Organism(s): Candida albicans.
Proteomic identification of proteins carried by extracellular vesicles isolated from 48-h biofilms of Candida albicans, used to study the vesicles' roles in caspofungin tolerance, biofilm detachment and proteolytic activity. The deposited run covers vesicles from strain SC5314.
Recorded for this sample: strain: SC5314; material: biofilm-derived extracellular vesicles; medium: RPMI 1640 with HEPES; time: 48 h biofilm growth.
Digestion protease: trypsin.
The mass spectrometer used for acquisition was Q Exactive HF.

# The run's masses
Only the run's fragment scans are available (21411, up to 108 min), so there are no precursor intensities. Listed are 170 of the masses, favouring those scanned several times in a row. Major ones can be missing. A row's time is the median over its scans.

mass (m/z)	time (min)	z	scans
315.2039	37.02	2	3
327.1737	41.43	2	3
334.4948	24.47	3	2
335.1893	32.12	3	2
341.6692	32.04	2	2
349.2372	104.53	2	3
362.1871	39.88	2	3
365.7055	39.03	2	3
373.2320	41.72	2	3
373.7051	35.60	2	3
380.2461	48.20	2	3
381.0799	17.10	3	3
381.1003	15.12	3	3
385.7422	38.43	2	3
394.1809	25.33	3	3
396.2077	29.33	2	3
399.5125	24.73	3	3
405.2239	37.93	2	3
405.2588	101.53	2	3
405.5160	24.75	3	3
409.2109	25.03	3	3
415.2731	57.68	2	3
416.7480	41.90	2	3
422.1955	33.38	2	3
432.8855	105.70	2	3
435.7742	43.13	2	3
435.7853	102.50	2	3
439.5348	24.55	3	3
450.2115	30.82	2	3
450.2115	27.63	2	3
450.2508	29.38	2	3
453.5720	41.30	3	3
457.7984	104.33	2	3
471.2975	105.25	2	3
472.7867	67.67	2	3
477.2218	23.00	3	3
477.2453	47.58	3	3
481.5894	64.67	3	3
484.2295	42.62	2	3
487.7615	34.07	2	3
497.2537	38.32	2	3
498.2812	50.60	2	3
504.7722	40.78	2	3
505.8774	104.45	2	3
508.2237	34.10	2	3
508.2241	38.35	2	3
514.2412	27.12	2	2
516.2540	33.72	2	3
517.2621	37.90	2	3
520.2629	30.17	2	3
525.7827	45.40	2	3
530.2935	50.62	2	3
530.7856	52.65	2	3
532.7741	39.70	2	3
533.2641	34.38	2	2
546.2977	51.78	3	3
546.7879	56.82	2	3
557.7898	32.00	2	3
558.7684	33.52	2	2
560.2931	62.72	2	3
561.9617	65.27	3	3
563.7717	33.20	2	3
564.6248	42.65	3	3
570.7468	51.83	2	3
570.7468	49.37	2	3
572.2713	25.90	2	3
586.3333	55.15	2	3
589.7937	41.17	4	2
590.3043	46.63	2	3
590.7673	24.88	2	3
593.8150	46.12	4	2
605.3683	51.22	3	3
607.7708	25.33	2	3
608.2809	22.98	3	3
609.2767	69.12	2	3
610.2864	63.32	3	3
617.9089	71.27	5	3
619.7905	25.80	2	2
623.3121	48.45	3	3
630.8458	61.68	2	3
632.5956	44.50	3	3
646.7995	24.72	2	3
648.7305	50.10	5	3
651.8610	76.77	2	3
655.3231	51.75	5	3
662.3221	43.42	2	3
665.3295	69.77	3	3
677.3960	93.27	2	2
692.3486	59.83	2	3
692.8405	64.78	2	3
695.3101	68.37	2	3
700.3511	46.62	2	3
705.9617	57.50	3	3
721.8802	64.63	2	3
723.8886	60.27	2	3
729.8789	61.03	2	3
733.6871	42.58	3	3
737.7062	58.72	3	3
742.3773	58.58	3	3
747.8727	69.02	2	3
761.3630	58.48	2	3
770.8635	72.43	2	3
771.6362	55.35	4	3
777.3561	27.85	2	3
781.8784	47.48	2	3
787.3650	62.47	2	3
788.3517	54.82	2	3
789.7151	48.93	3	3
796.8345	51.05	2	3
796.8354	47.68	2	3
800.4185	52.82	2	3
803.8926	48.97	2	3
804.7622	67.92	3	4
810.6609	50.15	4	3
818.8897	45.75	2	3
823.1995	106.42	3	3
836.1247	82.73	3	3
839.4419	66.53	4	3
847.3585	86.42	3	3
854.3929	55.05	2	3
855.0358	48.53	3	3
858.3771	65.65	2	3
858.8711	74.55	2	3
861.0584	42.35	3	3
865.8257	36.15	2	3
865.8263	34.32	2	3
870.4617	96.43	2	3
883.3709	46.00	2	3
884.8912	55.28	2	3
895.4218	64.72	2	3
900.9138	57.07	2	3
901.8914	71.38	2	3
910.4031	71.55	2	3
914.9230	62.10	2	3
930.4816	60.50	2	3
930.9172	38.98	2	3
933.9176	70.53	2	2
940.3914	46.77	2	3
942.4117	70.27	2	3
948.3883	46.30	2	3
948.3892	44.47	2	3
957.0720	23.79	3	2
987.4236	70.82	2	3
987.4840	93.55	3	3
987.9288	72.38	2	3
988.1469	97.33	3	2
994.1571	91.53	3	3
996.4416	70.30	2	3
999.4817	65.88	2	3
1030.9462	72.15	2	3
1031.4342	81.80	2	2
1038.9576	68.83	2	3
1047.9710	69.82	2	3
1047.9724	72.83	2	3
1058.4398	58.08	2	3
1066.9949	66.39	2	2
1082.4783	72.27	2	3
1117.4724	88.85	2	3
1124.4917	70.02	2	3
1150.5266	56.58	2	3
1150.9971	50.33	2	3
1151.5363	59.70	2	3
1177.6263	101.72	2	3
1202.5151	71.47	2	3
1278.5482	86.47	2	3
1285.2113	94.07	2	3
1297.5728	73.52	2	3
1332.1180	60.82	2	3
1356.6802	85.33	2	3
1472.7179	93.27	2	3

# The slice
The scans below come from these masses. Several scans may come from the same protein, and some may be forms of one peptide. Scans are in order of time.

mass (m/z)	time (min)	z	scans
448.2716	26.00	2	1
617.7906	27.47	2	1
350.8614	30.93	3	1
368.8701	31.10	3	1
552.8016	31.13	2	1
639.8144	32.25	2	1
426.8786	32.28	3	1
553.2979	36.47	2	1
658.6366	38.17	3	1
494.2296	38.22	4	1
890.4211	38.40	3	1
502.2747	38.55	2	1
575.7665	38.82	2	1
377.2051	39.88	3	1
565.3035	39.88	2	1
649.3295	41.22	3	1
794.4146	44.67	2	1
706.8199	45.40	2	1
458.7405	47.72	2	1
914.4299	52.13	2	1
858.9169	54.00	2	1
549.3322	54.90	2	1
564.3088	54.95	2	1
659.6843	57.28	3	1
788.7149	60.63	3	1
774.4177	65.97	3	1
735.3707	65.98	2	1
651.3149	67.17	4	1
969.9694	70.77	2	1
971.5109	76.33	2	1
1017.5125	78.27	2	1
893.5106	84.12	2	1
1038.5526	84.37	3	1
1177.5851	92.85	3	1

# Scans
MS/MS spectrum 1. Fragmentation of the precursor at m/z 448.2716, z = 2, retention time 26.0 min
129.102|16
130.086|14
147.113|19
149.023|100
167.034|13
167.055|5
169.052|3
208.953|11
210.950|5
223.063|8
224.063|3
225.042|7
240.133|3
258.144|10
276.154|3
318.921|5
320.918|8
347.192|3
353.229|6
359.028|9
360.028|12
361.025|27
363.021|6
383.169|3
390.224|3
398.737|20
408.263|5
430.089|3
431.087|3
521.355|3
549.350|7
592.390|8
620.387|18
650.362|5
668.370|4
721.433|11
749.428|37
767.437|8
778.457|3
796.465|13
Assigned peaks:
- 129.102: y1-H2O
- 130.086: y1-NH3
- 147.113: y1
- 258.144: y2-H2O
- 276.154: y2
- 347.192: y3
- 353.229: b3
- 390.224: y7-NH3++
- 398.737: y7++
- 521.355: a5
- 549.350: b5
- 592.390: a6
- 620.387: b6
- 650.362: internal-PRPVAE
- 721.433: a7
- 749.428: b7
- 778.457: y7-H2O
- 796.465: y7
Likeliest peptide: VPRPVAEK (almost certain)
Source protein: V-type proton ATPase catalytic subunit A (TFP1, Q5AJB1)

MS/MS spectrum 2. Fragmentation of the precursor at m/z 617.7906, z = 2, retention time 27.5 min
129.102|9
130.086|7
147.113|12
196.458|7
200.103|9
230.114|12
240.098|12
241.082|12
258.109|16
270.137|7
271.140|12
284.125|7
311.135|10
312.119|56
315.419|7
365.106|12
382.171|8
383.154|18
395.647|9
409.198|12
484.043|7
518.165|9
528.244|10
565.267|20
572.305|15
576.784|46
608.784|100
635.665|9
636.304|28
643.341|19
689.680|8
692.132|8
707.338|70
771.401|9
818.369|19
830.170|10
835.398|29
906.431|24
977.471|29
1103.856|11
Assigned peaks:
- 129.102: y1-H2O
- 130.086: y1-NH3
- 147.113: y1
- 200.103: internal-AQ
- 230.114: a2
- 240.098: b2-H2O
- 241.082: b2-NH3
- 258.109: b2
- 271.140: internal-AAQ
- 311.135: b3-H2O
- 312.119: b3-NH3
- 382.171: b4-H2O
- 383.154: b4-NH3
- 409.198: y8-H2O++
- 528.244: b5
- 565.267: y5
- 572.305: y6-CH4SO
- 608.784: p-H2O++
- 636.304: y6
- 643.341: y7-CH4SO
- 707.338: y7
- 771.401: y8-CH4SO
- 818.369: y8-NH3
- 835.398: y8
- 906.431: y9
- 977.471: y10
Likeliest peptide: QEAAQAAAM(+15.99)AEK (almost certain)
Source protein: Heat shock protein homolog SSE1 (MSI3, Q96VB9)

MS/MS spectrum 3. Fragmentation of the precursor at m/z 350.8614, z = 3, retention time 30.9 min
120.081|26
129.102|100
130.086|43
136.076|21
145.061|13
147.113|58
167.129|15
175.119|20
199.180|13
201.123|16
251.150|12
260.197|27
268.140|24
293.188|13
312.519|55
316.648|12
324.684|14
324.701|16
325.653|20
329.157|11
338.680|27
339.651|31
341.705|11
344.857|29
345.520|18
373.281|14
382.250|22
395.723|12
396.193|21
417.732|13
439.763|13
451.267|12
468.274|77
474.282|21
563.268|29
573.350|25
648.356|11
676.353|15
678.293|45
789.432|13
Assigned peaks:
- 129.102: y1-H2O
- 130.086: y1-NH3
- 145.061: a2
- 147.113: y1
- 260.197: y2
- 312.519: y8+++
- 329.157: internal-GDR
- 339.651: b6++
- 344.857: p-H2O+++
- 373.281: y3
- 382.250: y6++
- 396.193: b7++
- 439.763: y7++
- 468.274: y8++
- 678.293: b6
Likeliest peptide: N(+0.98)GDRPHLLK (almost certain)
Source protein: Large ribosomal subunit protein eL6 (RPL6, A0A1D8PCX8)

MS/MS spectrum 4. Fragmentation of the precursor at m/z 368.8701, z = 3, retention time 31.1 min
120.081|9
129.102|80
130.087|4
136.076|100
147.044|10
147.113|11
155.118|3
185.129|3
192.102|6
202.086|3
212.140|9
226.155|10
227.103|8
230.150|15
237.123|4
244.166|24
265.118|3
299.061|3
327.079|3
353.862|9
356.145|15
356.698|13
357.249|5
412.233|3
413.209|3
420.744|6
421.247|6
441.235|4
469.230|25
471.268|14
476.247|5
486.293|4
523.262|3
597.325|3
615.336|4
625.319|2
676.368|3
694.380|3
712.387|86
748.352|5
Assigned peaks:
- 129.102: y1-H2O
- 130.087: y1-NH3
- 136.076: imm(Y)
- 147.113: y1
- 212.140: internal-TK-H2O
- 226.155: y2-H2O
- 227.103: internal-PE
- 230.150: internal-TK
- 237.123: a2
- 244.166: y2
- 265.118: b2
- 356.145: internal-PEE
- 356.698: y6++
- 357.249: y3
- 412.233: y7-NH3++
- 420.744: y7++
- 421.247: y7++ isotope
- 469.230: internal-PEEL
- 471.268: y8++
- 486.293: y4
- 597.325: y5-H2O
- 615.336: y5
- 694.380: y6-H2O
- 712.387: y6
- 748.352: b6
Likeliest peptide: YTKPEELPK (almost certain)
Source protein: Heat shock protein homolog SSE1 (MSI3, Q96VB9)

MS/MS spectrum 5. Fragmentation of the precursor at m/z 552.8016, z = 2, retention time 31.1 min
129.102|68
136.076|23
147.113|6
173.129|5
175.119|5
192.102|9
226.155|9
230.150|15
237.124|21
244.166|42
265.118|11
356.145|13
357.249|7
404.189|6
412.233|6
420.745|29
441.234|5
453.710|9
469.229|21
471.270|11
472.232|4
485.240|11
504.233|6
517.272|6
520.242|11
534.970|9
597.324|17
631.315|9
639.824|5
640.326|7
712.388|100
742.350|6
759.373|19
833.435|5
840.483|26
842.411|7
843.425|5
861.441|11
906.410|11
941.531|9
Same neutral mass as scan 4, at another charge and at about the same time. Shared peaks include that scan's b2, y1, y2, y3, y6, y7++ and y8++.
Assigned peaks:
- 129.102: y1-H2O
- 136.076: imm(Y)
- 147.113: y1
- 226.155: y2-H2O
- 230.150: internal-TK
- 237.124: a2
- 244.166: y2
- 265.118: b2
- 356.145: internal-PEE
- 357.249: y3
- 412.233: y7-NH3++
- 420.745: y7++
- 469.229: internal-PEEL
- 471.270: y8++
- 597.324: y5-H2O
- 712.388: y6
- 833.435: a7
- 840.483: y7
- 843.425: b7-H2O
- 861.441: b7
- 941.531: y8
Likeliest peptide: YTKPEELPK (almost certain)
Source protein: Heat shock protein homolog SSE1 (MSI3, Q96VB9)

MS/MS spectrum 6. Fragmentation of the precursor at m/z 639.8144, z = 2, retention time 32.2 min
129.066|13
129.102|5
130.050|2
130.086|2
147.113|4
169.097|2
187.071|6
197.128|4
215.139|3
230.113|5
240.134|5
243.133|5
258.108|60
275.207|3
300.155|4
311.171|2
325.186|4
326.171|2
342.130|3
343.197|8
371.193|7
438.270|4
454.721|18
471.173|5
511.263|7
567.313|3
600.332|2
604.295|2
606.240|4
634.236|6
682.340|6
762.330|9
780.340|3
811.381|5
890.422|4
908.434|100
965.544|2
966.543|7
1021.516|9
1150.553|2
Assigned peaks:
- 129.066: b2
- 129.102: y1-H2O
- 130.086: y1-NH3
- 147.113: y1
- 187.071: internal-GE
- 215.139: internal-EL-CO
- 230.113: a3
- 243.133: internal-EL
- 258.108: b3
- 275.207: y2
- 300.155: internal-GEL
- 342.130: internal-PED
- 343.197: a4
- 371.193: b4
- 438.270: y3
- 454.721: y7++
- 471.173: internal-PEDE
- 511.263: y8++
- 567.313: y4
- 604.295: y10++
- 634.236: internal-PEDEY
- 682.340: y5
- 762.330: internal-PEDEYK
- 811.381: y6
- 890.422: y7-H2O
- 908.434: y7
- 1021.516: y8
- 1150.553: y9
Likeliest peptide: AGELPEDEYKK (almost certain)
Source protein: Heat shock protein homolog SSE1 (MSI3, Q96VB9)

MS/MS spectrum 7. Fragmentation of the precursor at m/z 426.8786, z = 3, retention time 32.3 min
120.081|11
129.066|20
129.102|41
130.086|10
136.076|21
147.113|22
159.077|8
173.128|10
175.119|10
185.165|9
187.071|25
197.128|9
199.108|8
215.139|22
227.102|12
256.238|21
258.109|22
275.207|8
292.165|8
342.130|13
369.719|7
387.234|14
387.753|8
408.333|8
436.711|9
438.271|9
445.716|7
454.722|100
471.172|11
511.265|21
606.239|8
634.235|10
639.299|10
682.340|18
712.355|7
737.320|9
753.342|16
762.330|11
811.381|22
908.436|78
The same neutral mass as scan 6, in a different charge state and at about the same time. Recurring here: scan 6's y1, y2, y3, y5, y6, y7, y7++ and y8++.
Assigned peaks:
- 129.066: b2
- 129.102: y1-H2O
- 130.086: y1-NH3
- 136.076: imm(Y)
- 147.113: y1
- 159.077: internal-GE-CO
- 187.071: internal-GE
- 199.108: internal-PE-CO
- 227.102: internal-PE
- 258.109: b3
- 275.207: y2
- 292.165: internal-YK
- 342.130: internal-PED
- 438.271: y3
- 445.716: y7-H2O++
- 454.722: y7++
- 471.172: internal-PEDE
- 511.265: y8++
- 634.235: internal-PEDEY
- 682.340: y5
- 762.330: internal-PEDEYK
- 811.381: y6
- 908.436: y7
Likeliest peptide: AGELPEDEYKK (almost certain)
Source protein: Heat shock protein homolog SSE1 (MSI3, Q96VB9)

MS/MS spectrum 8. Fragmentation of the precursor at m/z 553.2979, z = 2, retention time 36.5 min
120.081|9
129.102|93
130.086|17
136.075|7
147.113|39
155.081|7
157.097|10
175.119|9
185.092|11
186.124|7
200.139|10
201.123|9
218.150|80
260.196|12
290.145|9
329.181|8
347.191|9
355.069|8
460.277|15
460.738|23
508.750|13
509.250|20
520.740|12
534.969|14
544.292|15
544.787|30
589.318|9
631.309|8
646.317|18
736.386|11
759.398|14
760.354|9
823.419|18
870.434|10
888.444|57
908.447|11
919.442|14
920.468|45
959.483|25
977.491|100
Assigned peaks:
- 120.081: imm(F)
- 129.102: y1-H2O
- 130.086: y1-NH3
- 147.113: y1
- 155.081: internal-GP
- 157.097: internal-PS-CO
- 185.092: internal-PS
- 186.124: b2
- 200.139: y2-H2O
- 201.123: y2-NH3
- 218.150: y2
- 329.181: y3-H2O
- 347.191: y3
- 460.277: y4
- 460.738: y8++
- 544.292: p-H2O++
- 544.787: p-NH3++
- 589.318: y5
- 646.317: b6
- 736.386: y6
- 759.398: b7
- 823.419: y7
- 870.434: b8-H2O
- 888.444: b8
- 920.468: y8
- 959.483: b9
- 977.491: y9
Likeliest peptide: KGPSFEIEAK (almost certain)
Source protein: Heat shock protein homolog SSE1 (MSI3, Q96VB9)

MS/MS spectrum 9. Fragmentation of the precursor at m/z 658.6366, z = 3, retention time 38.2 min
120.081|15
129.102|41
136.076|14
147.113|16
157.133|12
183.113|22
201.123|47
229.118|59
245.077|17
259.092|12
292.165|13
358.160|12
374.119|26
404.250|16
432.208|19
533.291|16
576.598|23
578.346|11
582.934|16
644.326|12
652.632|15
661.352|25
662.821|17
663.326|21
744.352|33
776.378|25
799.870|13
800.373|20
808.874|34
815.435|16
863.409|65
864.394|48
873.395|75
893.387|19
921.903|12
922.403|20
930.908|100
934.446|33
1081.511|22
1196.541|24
Assigned peaks:
- 120.081: imm(F)
- 129.102: y1-H2O
- 136.076: imm(Y)
- 147.113: y1
- 201.123: a2
- 229.118: b2
- 245.077: internal-DE
- 259.092: internal-EE
- 292.165: internal-YK
- 358.160: b3
- 374.119: internal-DEE
- 404.250: y3
- 432.208: y7++
- 533.291: y4
- 644.326: y5-NH3
- 652.632: p-H2O+++
- 661.352: y5
- 662.821: y11++
- 663.326: y11++ isotope
- 744.352: y12++
- 776.378: y6
- 799.870: y13-H2O++
- 800.373: y13-H2O++ isotope
- 808.874: y13++
- 863.409: y7
- 864.394: y14-H2O++
- 873.395: y14++
- 893.387: b7
- 921.903: y15-H2O++
- 922.403: y15-NH3++
- 930.908: y15++
- 934.446: y8
- 1081.511: y9
- 1196.541: y10
Likeliest peptide: LDEEYKDFASDQEKEK (almost certain)
Source protein: Heat shock protein homolog SSE1 (MSI3, Q96VB9)

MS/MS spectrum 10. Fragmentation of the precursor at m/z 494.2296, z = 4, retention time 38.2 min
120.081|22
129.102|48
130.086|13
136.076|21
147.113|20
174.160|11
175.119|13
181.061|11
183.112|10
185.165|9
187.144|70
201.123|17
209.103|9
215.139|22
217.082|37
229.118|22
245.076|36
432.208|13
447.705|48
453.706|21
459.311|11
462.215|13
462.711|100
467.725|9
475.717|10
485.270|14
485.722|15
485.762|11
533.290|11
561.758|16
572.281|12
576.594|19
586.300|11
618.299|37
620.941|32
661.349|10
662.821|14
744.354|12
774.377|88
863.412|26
Same neutral mass as scan 9, in a different charge state and at about the same time. Recurring here: that scan's b2, y1, y4, y5, y7, y7++, y11++ and y12++.
Assigned peaks:
- 120.081: imm(F)
- 129.102: y1-H2O
- 130.086: y1-NH3
- 136.076: imm(Y)
- 147.113: y1
- 201.123: a2
- 229.118: b2
- 432.208: y7++
- 467.725: y8++
- 533.290: y4
- 620.941: y15+++
- 661.349: y5
- 662.821: y11++
- 744.354: y12++
- 863.412: y7
Likeliest peptide: LDEEYKDFASDQEKEK (almost certain)
Source protein: Heat shock protein homolog SSE1 (MSI3, Q96VB9)

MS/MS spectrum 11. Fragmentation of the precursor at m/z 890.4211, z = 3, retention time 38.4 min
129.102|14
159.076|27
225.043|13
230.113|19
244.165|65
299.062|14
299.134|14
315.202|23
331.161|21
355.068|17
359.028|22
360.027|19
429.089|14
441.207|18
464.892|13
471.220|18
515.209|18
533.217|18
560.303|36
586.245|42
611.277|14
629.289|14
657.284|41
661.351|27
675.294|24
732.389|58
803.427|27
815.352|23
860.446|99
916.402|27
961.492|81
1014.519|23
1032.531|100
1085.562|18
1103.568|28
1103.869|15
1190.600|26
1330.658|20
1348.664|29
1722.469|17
Assigned peaks:
- 129.102: y1-H2O
- 159.076: b2
- 230.113: b3
- 244.165: y2
- 315.202: y3
- 331.161: b4
- 515.209: b6-H2O
- 533.217: b6
- 560.303: y6
- 586.245: b7-H2O
- 657.284: b8-H2O
- 661.351: y7
- 675.294: b8
- 732.389: y8
- 803.427: y9
- 815.352: b10-H2O
- 860.446: y10
- 916.402: b11-H2O
- 961.492: y11
- 1014.519: y12-H2O
- 1032.531: y12
- 1085.562: y13-H2O
- 1103.568: y13
- 1190.600: y14
- 1330.658: y16-H2O
- 1348.664: y16
Likeliest peptide: SAATSDAAGTTSGTAAGTSAATGAATGTSAPK (almost certain)
Source protein: NAD(P)H quinone oxidoreductase YCP4 (YCP4, A0A1D8PT03)

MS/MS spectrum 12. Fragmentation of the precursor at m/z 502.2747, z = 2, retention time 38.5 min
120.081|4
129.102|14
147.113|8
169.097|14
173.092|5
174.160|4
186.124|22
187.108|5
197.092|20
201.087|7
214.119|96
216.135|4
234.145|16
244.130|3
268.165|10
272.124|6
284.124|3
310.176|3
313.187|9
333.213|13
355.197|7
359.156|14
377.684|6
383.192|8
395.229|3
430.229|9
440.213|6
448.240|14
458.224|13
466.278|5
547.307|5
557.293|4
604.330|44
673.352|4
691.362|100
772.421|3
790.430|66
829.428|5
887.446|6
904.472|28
Assigned peaks:
- 129.102: y1-H2O
- 147.113: y1
- 169.097: internal-VS-H2O
- 186.124: a2
- 187.108: internal-VS
- 197.092: b2-NH3
- 214.119: b2
- 216.135: y2-H2O
- 234.145: y2
- 244.130: internal-VSG
- 272.124: internal-GVD
- 313.187: b3
- 333.213: y3
- 359.156: internal-SGVD
- 383.192: b4-NH3
- 430.229: y4-H2O
- 440.213: b5-NH3
- 448.240: y4
- 547.307: y5
- 604.330: y6
- 673.352: y7-H2O
- 691.362: y7
- 772.421: y8-H2O
- 790.430: y8
- 887.446: y9-NH3
- 904.472: y9
Likeliest peptide: VNVSGVDVSK (almost certain)
Source protein: Large ribosomal subunit protein eL6 (RPL6, A0A1D8PCX8)

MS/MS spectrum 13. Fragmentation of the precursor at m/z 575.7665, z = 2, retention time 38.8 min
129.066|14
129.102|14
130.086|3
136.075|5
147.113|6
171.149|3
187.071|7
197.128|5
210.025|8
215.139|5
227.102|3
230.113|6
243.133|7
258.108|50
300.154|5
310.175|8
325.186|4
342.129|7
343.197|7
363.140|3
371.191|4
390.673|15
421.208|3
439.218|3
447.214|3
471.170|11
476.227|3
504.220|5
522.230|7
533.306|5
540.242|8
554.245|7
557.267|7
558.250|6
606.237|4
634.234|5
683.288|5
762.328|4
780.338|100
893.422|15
Relative to scan 7, the neutral mass is about 128.10 Da lighter. Shared peaks include scan 7's b2, b3 and y1. Moved by the same mass, divided by the ion's charge: that scan's y3 to 310.175 (y2 here), y5 to 554.245 (y4 here), y6 to 683.288 (y5 here), y7 to 780.338 (y6 here), y7++ to 390.673 (y6++ here).
Assigned peaks:
- 129.066: b2
- 129.102: y1-H2O
- 130.086: y1-NH3
- 136.075: imm(Y)
- 147.113: y1
- 187.071: internal-GE
- 215.139: internal-EL-CO
- 227.102: internal-PE
- 230.113: a3
- 243.133: internal-EL
- 258.108: b3
- 300.154: internal-GEL
- 310.175: y2
- 342.129: internal-PED
- 343.197: a4
- 371.191: b4
- 390.673: y6++
- 421.208: y3-H2O
- 439.218: y3
- 447.214: y7++
- 471.170: internal-PEDE
- 540.242: y9++
- 554.245: y4
- 634.234: internal-PEDEY
- 683.288: y5
- 762.328: y6-H2O
- 780.338: y6
- 893.422: y7
Likeliest peptide: AGELPEDEYK (almost certain)
Source protein: Heat shock protein homolog SSE1 (MSI3, Q96VB9)

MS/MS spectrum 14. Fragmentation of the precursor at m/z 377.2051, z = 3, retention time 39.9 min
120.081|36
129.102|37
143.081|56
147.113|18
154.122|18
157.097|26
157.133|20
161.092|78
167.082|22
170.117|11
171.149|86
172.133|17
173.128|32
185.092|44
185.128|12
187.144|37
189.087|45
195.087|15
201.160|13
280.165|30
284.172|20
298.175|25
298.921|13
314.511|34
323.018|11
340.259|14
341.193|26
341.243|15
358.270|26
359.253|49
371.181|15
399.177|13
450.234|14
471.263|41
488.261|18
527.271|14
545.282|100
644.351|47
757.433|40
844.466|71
Assigned peaks:
- 120.081: imm(F)
- 129.102: y1-H2O
- 147.113: y1
- 157.097: internal-VG
- 161.092: a2
- 167.082: internal-PS-H2O
- 185.092: internal-PS
- 189.087: b2
- 195.087: internal-GH
- 280.165: internal-PSL-H2O
- 284.172: y2
- 298.175: internal-PSL
- 314.511: y9+++
- 341.193: y3
- 399.177: internal-GFGH
- 471.263: y9++
- 488.261: y4
- 545.282: y5
- 644.351: y6
- 757.433: y7
- 844.466: y8
Likeliest peptide: STPSLVGFGHK (almost certain)
Source protein: Heat shock protein homolog SSE1 (MSI3, Q96VB9)

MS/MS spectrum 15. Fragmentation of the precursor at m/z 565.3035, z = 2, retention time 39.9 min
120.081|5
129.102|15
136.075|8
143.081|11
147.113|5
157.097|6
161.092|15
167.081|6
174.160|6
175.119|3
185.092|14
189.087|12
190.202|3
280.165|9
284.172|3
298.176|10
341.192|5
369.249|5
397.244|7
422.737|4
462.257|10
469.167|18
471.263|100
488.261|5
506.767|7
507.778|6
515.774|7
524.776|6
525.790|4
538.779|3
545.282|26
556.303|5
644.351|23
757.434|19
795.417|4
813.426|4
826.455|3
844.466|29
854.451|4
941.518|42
Same neutral mass as scan 14, in a different charge state and at about the same time. Recurring here: scan 14's y2, y3, y4, y5, y6, y7, y8 and y9++.
Assigned peaks:
- 120.081: imm(F)
- 129.102: y1-H2O
- 147.113: y1
- 157.097: internal-VG
- 161.092: a2
- 167.081: internal-PS-H2O
- 185.092: internal-PS
- 189.087: b2
- 280.165: internal-PSL-H2O
- 284.172: y2
- 298.176: internal-PSL
- 341.192: y3
- 397.244: internal-PSLV
- 422.737: y8++
- 462.257: y9-H2O++
- 471.263: y9++
- 488.261: y4
- 545.282: y5
- 556.303: p-H2O++
- 644.351: y6
- 757.434: y7
- 826.455: y8-H2O
- 844.466: y8
- 941.518: y9
Likeliest peptide: STPSLVGFGHK (almost certain)
Source protein: Heat shock protein homolog SSE1 (MSI3, Q96VB9)

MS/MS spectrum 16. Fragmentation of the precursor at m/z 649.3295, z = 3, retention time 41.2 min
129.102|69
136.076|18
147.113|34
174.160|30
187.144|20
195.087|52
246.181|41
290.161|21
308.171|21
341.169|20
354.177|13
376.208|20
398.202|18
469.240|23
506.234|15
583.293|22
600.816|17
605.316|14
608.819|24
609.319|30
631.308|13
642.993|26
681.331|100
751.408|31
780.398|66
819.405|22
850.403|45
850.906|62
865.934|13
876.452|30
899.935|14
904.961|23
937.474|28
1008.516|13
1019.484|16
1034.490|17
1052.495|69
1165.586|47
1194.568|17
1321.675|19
Assigned peaks:
- 129.102: y1-H2O
- 136.076: imm(Y)
- 147.113: y1
- 195.087: b2
- 246.181: y2
- 290.161: b3-H2O
- 308.171: b3
- 341.169: b8++
- 376.208: y6++
- 469.240: y8++
- 506.234: internal-ADYR
- 583.293: y10++
- 642.993: p-H2O+++
- 681.331: b8
- 751.408: y6
- 780.398: b9
- 819.405: y16++
- 850.403: b17++
- 850.906: b17++ isotope
- 899.935: b18++
- 937.474: y8
- 1008.516: b11
- 1034.490: y9-H2O
- 1052.495: y9
- 1165.586: y10
- 1194.568: b13
- 1321.675: y12
Likeliest peptide: HGISTGAGVIDADYRGEVK via the M+1 peak (almost certain)
Source protein: Deoxyuridine 5'-triphosphate nucleotidohydrolase (DUT1, P0CY19)

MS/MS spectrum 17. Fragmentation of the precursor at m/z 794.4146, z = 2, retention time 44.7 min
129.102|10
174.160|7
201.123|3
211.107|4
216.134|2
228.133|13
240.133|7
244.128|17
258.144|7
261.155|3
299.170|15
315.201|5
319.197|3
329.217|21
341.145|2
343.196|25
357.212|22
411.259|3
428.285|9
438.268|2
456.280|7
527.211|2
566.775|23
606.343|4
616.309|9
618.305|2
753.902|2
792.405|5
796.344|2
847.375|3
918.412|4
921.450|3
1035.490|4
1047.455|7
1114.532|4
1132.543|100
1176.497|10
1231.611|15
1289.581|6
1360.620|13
Assigned peaks:
- 129.102: y1-H2O
- 201.123: b2
- 240.133: b3-H2O
- 244.128: internal-SGV
- 258.144: b3
- 319.197: y3
- 329.217: a4
- 341.145: internal-PNE
- 343.196: internal-SGVV
- 357.212: b4
- 428.285: a5
- 438.268: b5-H2O
- 456.280: b5
- 527.211: internal-PNEGE
- 566.775: y11++
- 606.343: y6
- 616.309: y12++
- 792.405: y8
- 921.450: y9
- 1035.490: y10
- 1114.532: y11-H2O
- 1132.543: y11
- 1231.611: y12
Likeliest peptide: ISGVVPNEGESSIATK (almost certain)
Source protein: Heat shock protein homolog SSE1 (MSI3, Q96VB9)

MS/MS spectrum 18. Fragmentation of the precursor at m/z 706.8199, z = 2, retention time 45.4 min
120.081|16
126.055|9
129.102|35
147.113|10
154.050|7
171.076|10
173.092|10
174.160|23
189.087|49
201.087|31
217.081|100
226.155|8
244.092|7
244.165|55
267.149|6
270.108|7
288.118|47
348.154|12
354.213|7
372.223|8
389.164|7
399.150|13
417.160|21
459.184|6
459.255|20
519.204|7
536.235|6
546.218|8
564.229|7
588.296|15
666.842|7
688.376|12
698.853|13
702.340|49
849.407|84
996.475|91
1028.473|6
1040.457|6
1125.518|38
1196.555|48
Assigned peaks:
- 120.081: imm(F)
- 129.102: y1-H2O
- 147.113: y1
- 173.092: internal-EA-CO
- 189.087: a2
- 201.087: internal-EA
- 217.081: b2
- 226.155: y2-H2O
- 244.092: internal-NE
- 244.165: y2
- 270.108: b3-H2O
- 288.118: b3
- 348.154: internal-AEF
- 354.213: y3-H2O
- 372.223: y3
- 389.164: a4
- 399.150: b4-H2O
- 417.160: b4
- 459.184: internal-NESQ
- 459.255: y4
- 536.235: a5
- 546.218: b5-H2O
- 564.229: b5
- 588.296: y5
- 702.340: y6
- 849.407: y7
- 996.475: y8
- 1125.518: y9
- 1196.555: y10
Likeliest peptide: SEAEFFNESQPK (almost certain)
Source protein: Large ribosomal subunit protein eL6 (RPL6, A0A1D8PCX8)

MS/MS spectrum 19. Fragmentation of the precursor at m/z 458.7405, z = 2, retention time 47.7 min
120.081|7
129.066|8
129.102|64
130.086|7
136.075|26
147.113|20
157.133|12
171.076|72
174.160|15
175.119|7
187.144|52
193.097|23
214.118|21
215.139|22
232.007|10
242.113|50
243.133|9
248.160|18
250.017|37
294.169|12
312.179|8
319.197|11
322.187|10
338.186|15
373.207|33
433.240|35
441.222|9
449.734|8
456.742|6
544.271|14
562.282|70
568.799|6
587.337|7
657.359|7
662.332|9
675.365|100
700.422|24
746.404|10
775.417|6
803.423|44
Assigned peaks:
- 129.066: internal-GA
- 129.102: y1-H2O
- 130.086: y1-NH3
- 147.113: y1
- 171.076: b2
- 214.118: a3
- 215.139: internal-LE-CO
- 242.113: b3
- 243.133: internal-LE
- 248.160: y2
- 319.197: y3
- 338.186: y6++
- 433.240: y4
- 449.734: p-H2O++
- 544.271: y5-H2O
- 562.282: y5
- 657.359: y6-H2O
- 675.365: y6
- 746.404: y7
- 803.423: y8
Likeliest peptide: (+42.01)-AGALENATK (almost certain)
Source protein: V-type proton ATPase catalytic subunit A (TFP1, Q5AJB1)

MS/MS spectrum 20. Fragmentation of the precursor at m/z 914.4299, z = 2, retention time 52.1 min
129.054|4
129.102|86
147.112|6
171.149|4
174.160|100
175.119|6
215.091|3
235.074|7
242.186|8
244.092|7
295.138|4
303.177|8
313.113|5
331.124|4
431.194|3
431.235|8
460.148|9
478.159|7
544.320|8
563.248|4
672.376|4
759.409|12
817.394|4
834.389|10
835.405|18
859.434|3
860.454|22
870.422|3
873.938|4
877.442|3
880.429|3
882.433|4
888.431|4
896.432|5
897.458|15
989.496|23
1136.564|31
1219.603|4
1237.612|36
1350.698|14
Assigned peaks:
- 175.119: y1
- 235.074: internal-SM(+15.99)
- 244.092: b2
- 303.177: y3
- 313.113: b3-H2O
- 331.124: b3
- 431.235: y4
- 460.148: b4-H2O
- 478.159: b4
- 544.320: y5
- 672.376: y6
- 759.409: y7
- 860.454: y8
- 882.433: p-CH4SO++
- 989.496: y9
- 1136.564: y10
- 1219.603: y11-H2O
- 1237.612: y11
- 1350.698: y12
Likeliest peptide: NESM(+15.99)LTFETSQLQGAR (almost certain)
Source protein: Nuclear transport factor 2 (NTF2, Q9P926)

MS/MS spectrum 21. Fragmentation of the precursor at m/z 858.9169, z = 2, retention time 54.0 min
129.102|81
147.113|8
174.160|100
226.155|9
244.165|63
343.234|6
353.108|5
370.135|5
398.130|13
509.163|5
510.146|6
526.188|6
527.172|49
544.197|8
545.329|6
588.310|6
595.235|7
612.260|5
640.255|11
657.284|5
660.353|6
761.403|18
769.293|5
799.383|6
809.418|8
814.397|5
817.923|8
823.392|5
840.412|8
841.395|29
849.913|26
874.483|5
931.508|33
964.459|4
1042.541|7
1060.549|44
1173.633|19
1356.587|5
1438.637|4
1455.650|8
Assigned peaks:
- 129.102: y1-H2O
- 147.113: y1
- 226.155: y2-H2O
- 244.165: y2
- 343.234: y3
- 398.130: b4-NH3
- 526.188: b5-H2O
- 527.172: b5-NH3
- 544.197: b5
- 545.329: y5
- 640.255: b6-NH3
- 657.284: b6
- 660.353: y6
- 761.403: y7
- 769.293: b7-NH3
- 849.913: p-H2O++
- 874.483: y8
- 931.508: y9
- 1042.541: y10-H2O
- 1060.549: y10
- 1173.633: y11
- 1356.587: b13-H2O
- 1455.650: b14-H2O
Likeliest peptide: QGDNEIEGLTDTTVPK (almost certain)
Source protein: Small ribosomal subunit protein eS6 (RPS6A, A0A1D8PL99)

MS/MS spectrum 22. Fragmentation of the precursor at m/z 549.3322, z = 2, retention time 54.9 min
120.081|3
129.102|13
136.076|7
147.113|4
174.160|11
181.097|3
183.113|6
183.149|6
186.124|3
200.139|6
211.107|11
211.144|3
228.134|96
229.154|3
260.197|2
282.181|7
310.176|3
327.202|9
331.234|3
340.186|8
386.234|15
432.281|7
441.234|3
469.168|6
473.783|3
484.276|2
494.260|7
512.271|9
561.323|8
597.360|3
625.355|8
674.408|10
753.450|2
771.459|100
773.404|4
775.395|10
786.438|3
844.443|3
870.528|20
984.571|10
Assigned peaks:
- 129.102: y1-H2O
- 147.113: y1
- 183.149: internal-PI-CO
- 200.139: a2
- 211.107: b2-NH3
- 211.144: internal-PI
- 228.134: b2
- 260.197: y2
- 310.176: b3-NH3
- 327.202: b3
- 331.234: y3
- 340.186: internal-PIE
- 386.234: y7++
- 432.281: y4
- 441.234: internal-PIET
- 484.276: y9-NH3++
- 512.271: internal-PIETA
- 561.323: y5
- 625.355: internal-PIETAL
- 674.408: y6
- 753.450: y7-H2O
- 771.459: y7
- 870.528: y8
- 984.571: y9
Likeliest peptide: INVPIETALK (almost certain)
Source protein: Heat shock protein homolog SSE1 (MSI3, Q96VB9)

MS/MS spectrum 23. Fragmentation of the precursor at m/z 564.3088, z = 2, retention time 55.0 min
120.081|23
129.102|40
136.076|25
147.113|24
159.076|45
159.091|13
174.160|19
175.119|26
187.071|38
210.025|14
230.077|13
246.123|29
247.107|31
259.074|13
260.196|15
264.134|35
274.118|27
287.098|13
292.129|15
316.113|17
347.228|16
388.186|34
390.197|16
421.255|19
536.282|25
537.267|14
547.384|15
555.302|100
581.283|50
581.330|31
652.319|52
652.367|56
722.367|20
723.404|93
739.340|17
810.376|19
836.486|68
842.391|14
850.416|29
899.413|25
Assigned peaks:
- 120.081: imm(F)
- 129.102: y1-H2O
- 136.076: imm(Y)
- 147.113: y1
- 159.076: internal-AS
- 260.196: y2
- 264.134: a2
- 274.118: b2-H2O
- 292.129: b2
- 347.228: y3
- 388.186: b3-NH3
- 555.302: p-H2O++
- 581.330: y5
- 652.367: y6
- 723.404: y7
- 836.486: y8
- 850.416: b8-H2O
Likeliest peptide: QYLAASFSLK (almost certain)
Source protein: Large ribosomal subunit protein eL6 (RPL6, A0A1D8PCX8)

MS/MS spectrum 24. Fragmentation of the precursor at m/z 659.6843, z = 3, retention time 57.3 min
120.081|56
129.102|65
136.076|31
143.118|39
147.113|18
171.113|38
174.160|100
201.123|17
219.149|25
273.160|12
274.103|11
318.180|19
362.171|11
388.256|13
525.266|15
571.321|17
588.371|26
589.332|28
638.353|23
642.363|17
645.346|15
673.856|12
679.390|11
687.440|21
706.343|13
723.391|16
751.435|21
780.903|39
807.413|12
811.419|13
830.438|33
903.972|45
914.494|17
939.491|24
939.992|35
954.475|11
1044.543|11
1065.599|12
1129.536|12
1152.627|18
Assigned peaks:
- 120.081: imm(F)
- 129.102: y1-H2O
- 136.076: imm(Y)
- 143.118: a2
- 147.113: y1
- 171.113: b2
- 201.123: internal-SI
- 318.180: b3
- 362.171: internal-FVD
- 388.256: y4
- 588.371: y6
- 645.346: y12++
- 673.856: y13++
- 687.440: y7
- 723.391: y14++
- 780.903: y15++
- 807.413: b8-H2O
- 830.438: y16++
- 903.972: y17++
- 939.491: y18++
- 939.992: y18++ isotope
- 1065.599: y10
- 1152.627: y11
Likeliest peptide: VAFVDVGHSSYQVSIAAVK (almost certain)
Source protein: Heat shock protein homolog SSE1 (MSI3, Q96VB9)

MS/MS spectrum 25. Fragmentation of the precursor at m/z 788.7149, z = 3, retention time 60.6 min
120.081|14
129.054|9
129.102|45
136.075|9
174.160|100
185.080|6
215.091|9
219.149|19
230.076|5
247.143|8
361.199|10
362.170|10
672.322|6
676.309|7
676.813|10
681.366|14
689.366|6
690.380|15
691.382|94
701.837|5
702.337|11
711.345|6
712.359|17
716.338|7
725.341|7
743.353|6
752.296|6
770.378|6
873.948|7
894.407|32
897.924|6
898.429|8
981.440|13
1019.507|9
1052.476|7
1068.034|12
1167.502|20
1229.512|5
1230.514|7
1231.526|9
Assigned peaks:
- 120.081: imm(F)
- 129.102: y1-H2O
- 136.075: imm(Y)
- 230.076: b2
- 712.359: y19+++
- 873.948: y15++
- 1019.507: y18++
- 1068.034: y19++
Likeliest peptide: NDPSGFYTIESAHTVEEQIVK (about even)
Source protein: Heat shock protein homolog SSE1 (MSI3, Q96VB9), if the peptide is right

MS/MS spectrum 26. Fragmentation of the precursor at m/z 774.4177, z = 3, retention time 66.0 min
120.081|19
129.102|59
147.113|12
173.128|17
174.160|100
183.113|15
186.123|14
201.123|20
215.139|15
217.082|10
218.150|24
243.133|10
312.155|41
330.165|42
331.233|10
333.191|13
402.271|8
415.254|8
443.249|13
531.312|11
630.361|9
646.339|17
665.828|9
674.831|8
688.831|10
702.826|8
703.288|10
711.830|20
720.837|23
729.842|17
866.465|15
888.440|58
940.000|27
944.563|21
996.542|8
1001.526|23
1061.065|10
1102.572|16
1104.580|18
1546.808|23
Assigned peaks:
- 120.081: imm(F)
- 129.102: y1-H2O
- 147.113: y1
- 173.128: a2
- 183.113: b2-H2O
- 186.123: internal-GK
- 201.123: b2
- 215.139: internal-TL
- 217.082: internal-SE
- 218.150: y2
- 243.133: internal-EI
- 312.155: b3-H2O
- 330.165: b3
- 331.233: y3
- 333.191: internal-FGK
- 402.271: y4
- 415.254: a4
- 443.249: b4
- 531.312: y5
- 646.339: y6
- 866.465: y16++
- 888.440: y8
- 940.000: y17++
- 996.542: y18++
- 1001.526: y9
- 1061.065: y19++
- 1102.572: y10
- 1104.580: y20++
- 1546.808: y14
Likeliest peptide: ISEIFGKPLSFTLNQDEAIAK (almost certain)
Source protein: Heat shock protein homolog SSE1 (MSI3, Q96VB9)

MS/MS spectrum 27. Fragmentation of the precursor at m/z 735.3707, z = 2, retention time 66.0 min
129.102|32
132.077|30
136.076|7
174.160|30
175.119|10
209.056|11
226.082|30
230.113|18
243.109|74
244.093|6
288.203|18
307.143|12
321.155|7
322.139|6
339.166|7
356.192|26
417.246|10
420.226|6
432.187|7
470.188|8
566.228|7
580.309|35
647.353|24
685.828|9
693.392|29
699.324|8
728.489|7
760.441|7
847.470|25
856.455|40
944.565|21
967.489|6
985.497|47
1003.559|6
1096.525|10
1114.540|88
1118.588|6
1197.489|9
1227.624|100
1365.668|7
Assigned peaks:
- 136.076: imm(Y)
- 175.119: y1
- 226.082: b2-NH3
- 243.109: b2
- 288.203: y2
- 339.166: b3-NH3
- 356.192: b3
- 417.246: y3
- 580.309: y4
- 693.392: y5
- 856.455: y6
- 967.489: y7-H2O
- 985.497: y7
- 1096.525: y8-H2O
- 1114.540: y8
- 1227.624: y9
Likeliest peptide: NQLEEYIYELR (almost certain)
Source protein: Heat shock protein homolog SSE1 (MSI3, Q96VB9)

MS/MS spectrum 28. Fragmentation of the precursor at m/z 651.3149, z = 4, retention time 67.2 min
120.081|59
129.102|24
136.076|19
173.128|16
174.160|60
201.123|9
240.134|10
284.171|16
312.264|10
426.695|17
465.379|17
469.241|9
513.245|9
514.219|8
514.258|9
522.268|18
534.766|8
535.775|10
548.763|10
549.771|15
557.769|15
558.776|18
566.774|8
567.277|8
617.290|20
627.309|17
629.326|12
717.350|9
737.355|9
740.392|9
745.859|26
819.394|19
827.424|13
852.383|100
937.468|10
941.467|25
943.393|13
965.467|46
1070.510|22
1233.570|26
Assigned peaks:
- 120.081: imm(F)
- 129.102: a2
- 136.076: imm(Y)
- 173.128: internal-SI-CO
- 201.123: internal-SI
- 284.171: y2
- 426.695: b9++
- 514.219: y4
- 522.268: b5
- 617.290: y10++
- 627.309: y5
- 717.350: y12++
- 737.355: b8
- 740.392: y6
- 745.859: y13++
- 819.394: y14++
- 827.424: y7
- 852.383: b9
- 937.468: a10
- 941.467: y8
- 965.467: b10
- 1070.510: y9
- 1233.570: y10
Likeliest peptide: VGDHITGGDIFGSIYENSLLDDHK (almost certain)
Source protein: V-type proton ATPase catalytic subunit A (TFP1, Q5AJB1)

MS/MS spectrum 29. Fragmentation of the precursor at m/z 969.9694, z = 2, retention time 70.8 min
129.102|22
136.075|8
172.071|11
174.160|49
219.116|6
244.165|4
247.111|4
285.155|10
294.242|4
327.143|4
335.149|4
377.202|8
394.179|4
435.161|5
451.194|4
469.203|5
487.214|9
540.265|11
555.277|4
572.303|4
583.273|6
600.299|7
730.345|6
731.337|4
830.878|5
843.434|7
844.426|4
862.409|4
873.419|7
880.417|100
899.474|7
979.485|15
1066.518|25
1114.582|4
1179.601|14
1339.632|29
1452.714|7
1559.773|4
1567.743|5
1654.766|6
Assigned peaks:
- 129.102: y1-H2O
- 136.075: imm(Y)
- 172.071: b2
- 285.155: b3
- 377.202: y3
- 451.194: internal-WYT
- 469.203: b5-H2O
- 487.214: b5
- 540.265: y4
- 572.303: a6
- 583.273: b6-NH3
- 600.299: b6
- 862.409: y7-H2O
- 873.419: b8
- 880.417: y7
- 979.485: y8
- 1066.518: y9
- 1179.601: y10
- 1339.632: y11
- 1452.714: y12
- 1567.743: y13
- 1654.766: y14
Likeliest peptide: GNISDIC(+57.02)LSVPGWYTEK (almost certain)
Source protein: Heat shock protein homolog SSE1 (MSI3, Q96VB9)

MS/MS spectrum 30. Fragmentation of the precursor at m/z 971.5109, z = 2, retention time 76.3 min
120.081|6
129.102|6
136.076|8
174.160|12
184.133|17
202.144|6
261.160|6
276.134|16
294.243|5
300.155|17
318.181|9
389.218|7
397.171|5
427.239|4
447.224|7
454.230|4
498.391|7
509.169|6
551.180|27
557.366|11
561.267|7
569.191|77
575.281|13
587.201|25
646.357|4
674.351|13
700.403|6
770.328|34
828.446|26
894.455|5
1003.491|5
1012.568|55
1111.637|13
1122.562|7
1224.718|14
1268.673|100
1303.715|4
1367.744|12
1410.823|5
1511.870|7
Assigned peaks:
- 120.081: imm(F)
- 129.102: y1-H2O
- 300.155: b3
- 389.218: internal-IFQ
- 447.224: b4
- 454.230: internal-QVPE
- 575.281: b5
- 646.357: a6
- 674.351: b6
- 828.446: y7
- 1268.673: y11
- 1367.744: y12
Likeliest peptide: ADIFQVPETLPQEVLDK (highly likely)
Source protein: NAD(P)H quinone oxidoreductase YCP4 (YCP4, A0A1D8PT03)

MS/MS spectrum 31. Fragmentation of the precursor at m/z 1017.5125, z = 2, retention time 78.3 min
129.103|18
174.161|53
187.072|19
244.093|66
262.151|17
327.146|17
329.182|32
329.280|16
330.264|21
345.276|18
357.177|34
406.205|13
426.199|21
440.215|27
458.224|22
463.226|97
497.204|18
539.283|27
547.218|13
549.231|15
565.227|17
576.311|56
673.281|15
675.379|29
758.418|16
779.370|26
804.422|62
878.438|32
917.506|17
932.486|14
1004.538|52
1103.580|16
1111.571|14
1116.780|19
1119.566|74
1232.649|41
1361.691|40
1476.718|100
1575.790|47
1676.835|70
Assigned peaks:
- 187.072: b2
- 244.093: b3
- 262.151: y2
- 329.182: a4
- 357.177: b4
- 406.205: y4
- 440.215: b5-H2O
- 458.224: b5
- 463.226: y5
- 539.283: b6-H2O
- 576.311: y6
- 675.379: y7
- 804.422: y8
- 917.506: y9
- 1004.538: y10
- 1119.566: y11
- 1232.649: y12
- 1361.691: y13
- 1476.718: y14
- 1575.790: y15
- 1676.835: y16
Likeliest peptide: DAGITVDELDSIEVIGGSSR via the M+1 peak (highly likely)
Source protein: Heat shock protein homolog SSE1 (MSI3, Q96VB9)

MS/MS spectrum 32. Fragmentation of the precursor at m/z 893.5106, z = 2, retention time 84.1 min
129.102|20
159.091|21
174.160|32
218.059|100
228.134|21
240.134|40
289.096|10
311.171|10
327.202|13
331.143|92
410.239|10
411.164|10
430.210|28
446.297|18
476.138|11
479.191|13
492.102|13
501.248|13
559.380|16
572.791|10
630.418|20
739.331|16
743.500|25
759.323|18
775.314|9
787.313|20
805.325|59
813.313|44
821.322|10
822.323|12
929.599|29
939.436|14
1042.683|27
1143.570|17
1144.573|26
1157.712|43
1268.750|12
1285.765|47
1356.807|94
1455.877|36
Assigned peaks:
- 129.102: y1-H2O
- 218.059: b2
- 331.143: b3
- 430.210: b4
- 446.297: y4
- 501.248: b5
- 559.380: y5
- 630.418: y6
- 743.500: y7
- 929.599: y9
- 1042.683: y10
- 1157.712: y11
- 1268.750: y12-NH3
- 1285.765: y12
- 1356.807: y13
- 1455.877: y14
Likeliest peptide: GC(+57.02)IVAQDLSVLALSIVK (almost certain)
Source protein: Small ribosomal subunit protein eS6 (RPS6A, A0A1D8PL99)

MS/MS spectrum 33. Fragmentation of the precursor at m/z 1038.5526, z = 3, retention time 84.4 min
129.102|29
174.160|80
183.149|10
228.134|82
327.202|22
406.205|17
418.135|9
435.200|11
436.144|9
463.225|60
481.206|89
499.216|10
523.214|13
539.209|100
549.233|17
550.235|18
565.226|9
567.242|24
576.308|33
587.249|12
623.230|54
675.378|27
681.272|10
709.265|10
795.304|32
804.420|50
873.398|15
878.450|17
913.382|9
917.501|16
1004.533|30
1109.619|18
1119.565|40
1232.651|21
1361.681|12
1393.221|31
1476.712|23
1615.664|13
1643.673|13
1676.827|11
Assigned peaks:
- 228.134: b2
- 327.202: b3
- 406.205: y4
- 463.225: y5
- 576.308: y6
- 675.378: y7
- 804.420: y8
- 917.501: y9
- 1004.533: y10
- 1119.565: y11
- 1232.651: y12
- 1361.681: y13
- 1393.221: y27++
- 1476.712: y14
- 1676.827: y16
Likeliest peptide: INVPIETALKDAGITVDELDSIEVIGGSSR via the M+2 peak (highly likely)
Source protein: Heat shock protein homolog SSE1 (MSI3, Q96VB9)

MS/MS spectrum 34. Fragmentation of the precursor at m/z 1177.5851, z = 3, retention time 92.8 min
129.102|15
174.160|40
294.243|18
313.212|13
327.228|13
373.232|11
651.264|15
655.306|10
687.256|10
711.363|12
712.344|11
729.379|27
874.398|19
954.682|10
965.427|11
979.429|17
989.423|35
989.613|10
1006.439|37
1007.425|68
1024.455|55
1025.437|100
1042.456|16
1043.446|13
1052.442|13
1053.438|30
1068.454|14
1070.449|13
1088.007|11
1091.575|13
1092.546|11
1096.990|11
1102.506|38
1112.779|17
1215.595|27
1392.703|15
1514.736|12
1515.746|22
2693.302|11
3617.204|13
Assigned peaks:
- 711.363: b7-H2O
- 712.344: b7-NH3
- 729.379: b7
- 874.398: y7
- 989.423: y8
- 1102.506: y9
- 1215.595: y10
- 1514.736: y13
- 1515.746: y13 isotope
Likeliest peptide: ISTLDAQPASAN(+0.98)GDILVM(+15.99)VTGELLIDEEQNAQR via the M+2 peak (about even)
Source protein: Nuclear transport factor 2 (NTF2, Q9P926), if the peptide is right

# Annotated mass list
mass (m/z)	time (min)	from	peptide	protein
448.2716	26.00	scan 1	VPRPVAEK	TFP1
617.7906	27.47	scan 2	QEAAQAAAM(+15.99)AEK	MSI3
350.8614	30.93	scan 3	N(+0.98)GDRPHLLK	RPL6
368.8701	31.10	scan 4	YTKPEELPK	MSI3
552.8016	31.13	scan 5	YTKPEELPK	MSI3
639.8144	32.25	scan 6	AGELPEDEYKK	MSI3
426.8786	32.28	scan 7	AGELPEDEYKK	MSI3
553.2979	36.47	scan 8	KGPSFEIEAK	MSI3
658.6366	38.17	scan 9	LDEEYKDFASDQEKEK	MSI3
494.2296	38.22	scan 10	LDEEYKDFASDQEKEK	MSI3
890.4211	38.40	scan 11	SAATSDAAGTTSGTAAGTSAATGAATGTSAPK	YCP4
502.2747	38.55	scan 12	VNVSGVDVSK	RPL6
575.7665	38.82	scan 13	AGELPEDEYK	MSI3
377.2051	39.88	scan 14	STPSLVGFGHK	MSI3
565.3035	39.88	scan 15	STPSLVGFGHK	MSI3
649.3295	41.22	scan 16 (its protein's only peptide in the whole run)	HGISTGAGVIDADYRGEVK via the M+1 peak	DUT1 (rests on one peptide)
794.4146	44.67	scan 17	ISGVVPNEGESSIATK	MSI3
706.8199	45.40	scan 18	SEAEFFNESQPK	RPL6
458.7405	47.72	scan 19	(+42.01)-AGALENATK	TFP1
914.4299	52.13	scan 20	NESM(+15.99)LTFETSQLQGAR	NTF2
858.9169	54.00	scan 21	QGDNEIEGLTDTTVPK	RPS6A
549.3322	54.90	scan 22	INVPIETALK	MSI3
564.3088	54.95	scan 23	QYLAASFSLK	RPL6
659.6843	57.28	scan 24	VAFVDVGHSSYQVSIAAVK	MSI3
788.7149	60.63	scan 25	NDPSGFYTIESAHTVEEQIVK (uncertain)	MSI3, if the peptide is right
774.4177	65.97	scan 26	ISEIFGKPLSFTLNQDEAIAK	MSI3
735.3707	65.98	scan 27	NQLEEYIYELR	MSI3
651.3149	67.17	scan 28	VGDHITGGDIFGSIYENSLLDDHK	TFP1
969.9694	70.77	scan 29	GNISDIC(+57.02)LSVPGWYTEK	MSI3
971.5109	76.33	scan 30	ADIFQVPETLPQEVLDK	YCP4
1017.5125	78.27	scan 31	DAGITVDELDSIEVIGGSSR via the M+1 peak	MSI3
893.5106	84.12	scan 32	GC(+57.02)IVAQDLSVLALSIVK	RPS6A
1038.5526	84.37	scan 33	INVPIETALKDAGITVDELDSIEVIGGSSR via the M+2 peak	MSI3
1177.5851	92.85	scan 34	ISTLDAQPASAN(+0.98)GDILVM(+15.99)VTGELLIDEEQNAQR via the M+2 peak (uncertain)	NTF2, if the peptide is right

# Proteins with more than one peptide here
- Scans 1, 19 and 28: 3 peptides of V-type proton ATPase catalytic subunit A (TFP1, Q5AJB1). These scans cover residues 2-10, 149-172 and 220-227 of its 617 residues.
- Scans 2, 4, 5, 6, 7, 8, 9, 10, 13, 14, 15, 17, 22, 24, 26, 27, 29, 31 and 33: 15 peptides of Heat shock protein homolog SSE1 (MSI3, Q96VB9). These scans cover residues 35-45, 137-153, 188-217, 317-346, 354-374, 436-454, 465-480, 575-585, 588-603 and 660-671 of its 701 residues. Scan 25 may belong here too.
- Scans 3, 12, 18 and 23: 4 peptides of Large ribosomal subunit protein eL6 (RPL6, A0A1D8PCX8). These scans cover residues 90-99, 116-127 and 157-175 of its 176 residues.
- Scans 11 and 30: 2 peptides of NAD(P)H quinone oxidoreductase YCP4 (YCP4, A0A1D8PT03). These scans cover residues 32-48 and 214-245 of its 288 residues.
- Scans 21 and 32: 2 peptides of Small ribosomal subunit protein eS6 (RPS6A, A0A1D8PL99). These scans cover residues 99-131 of its 236 residues.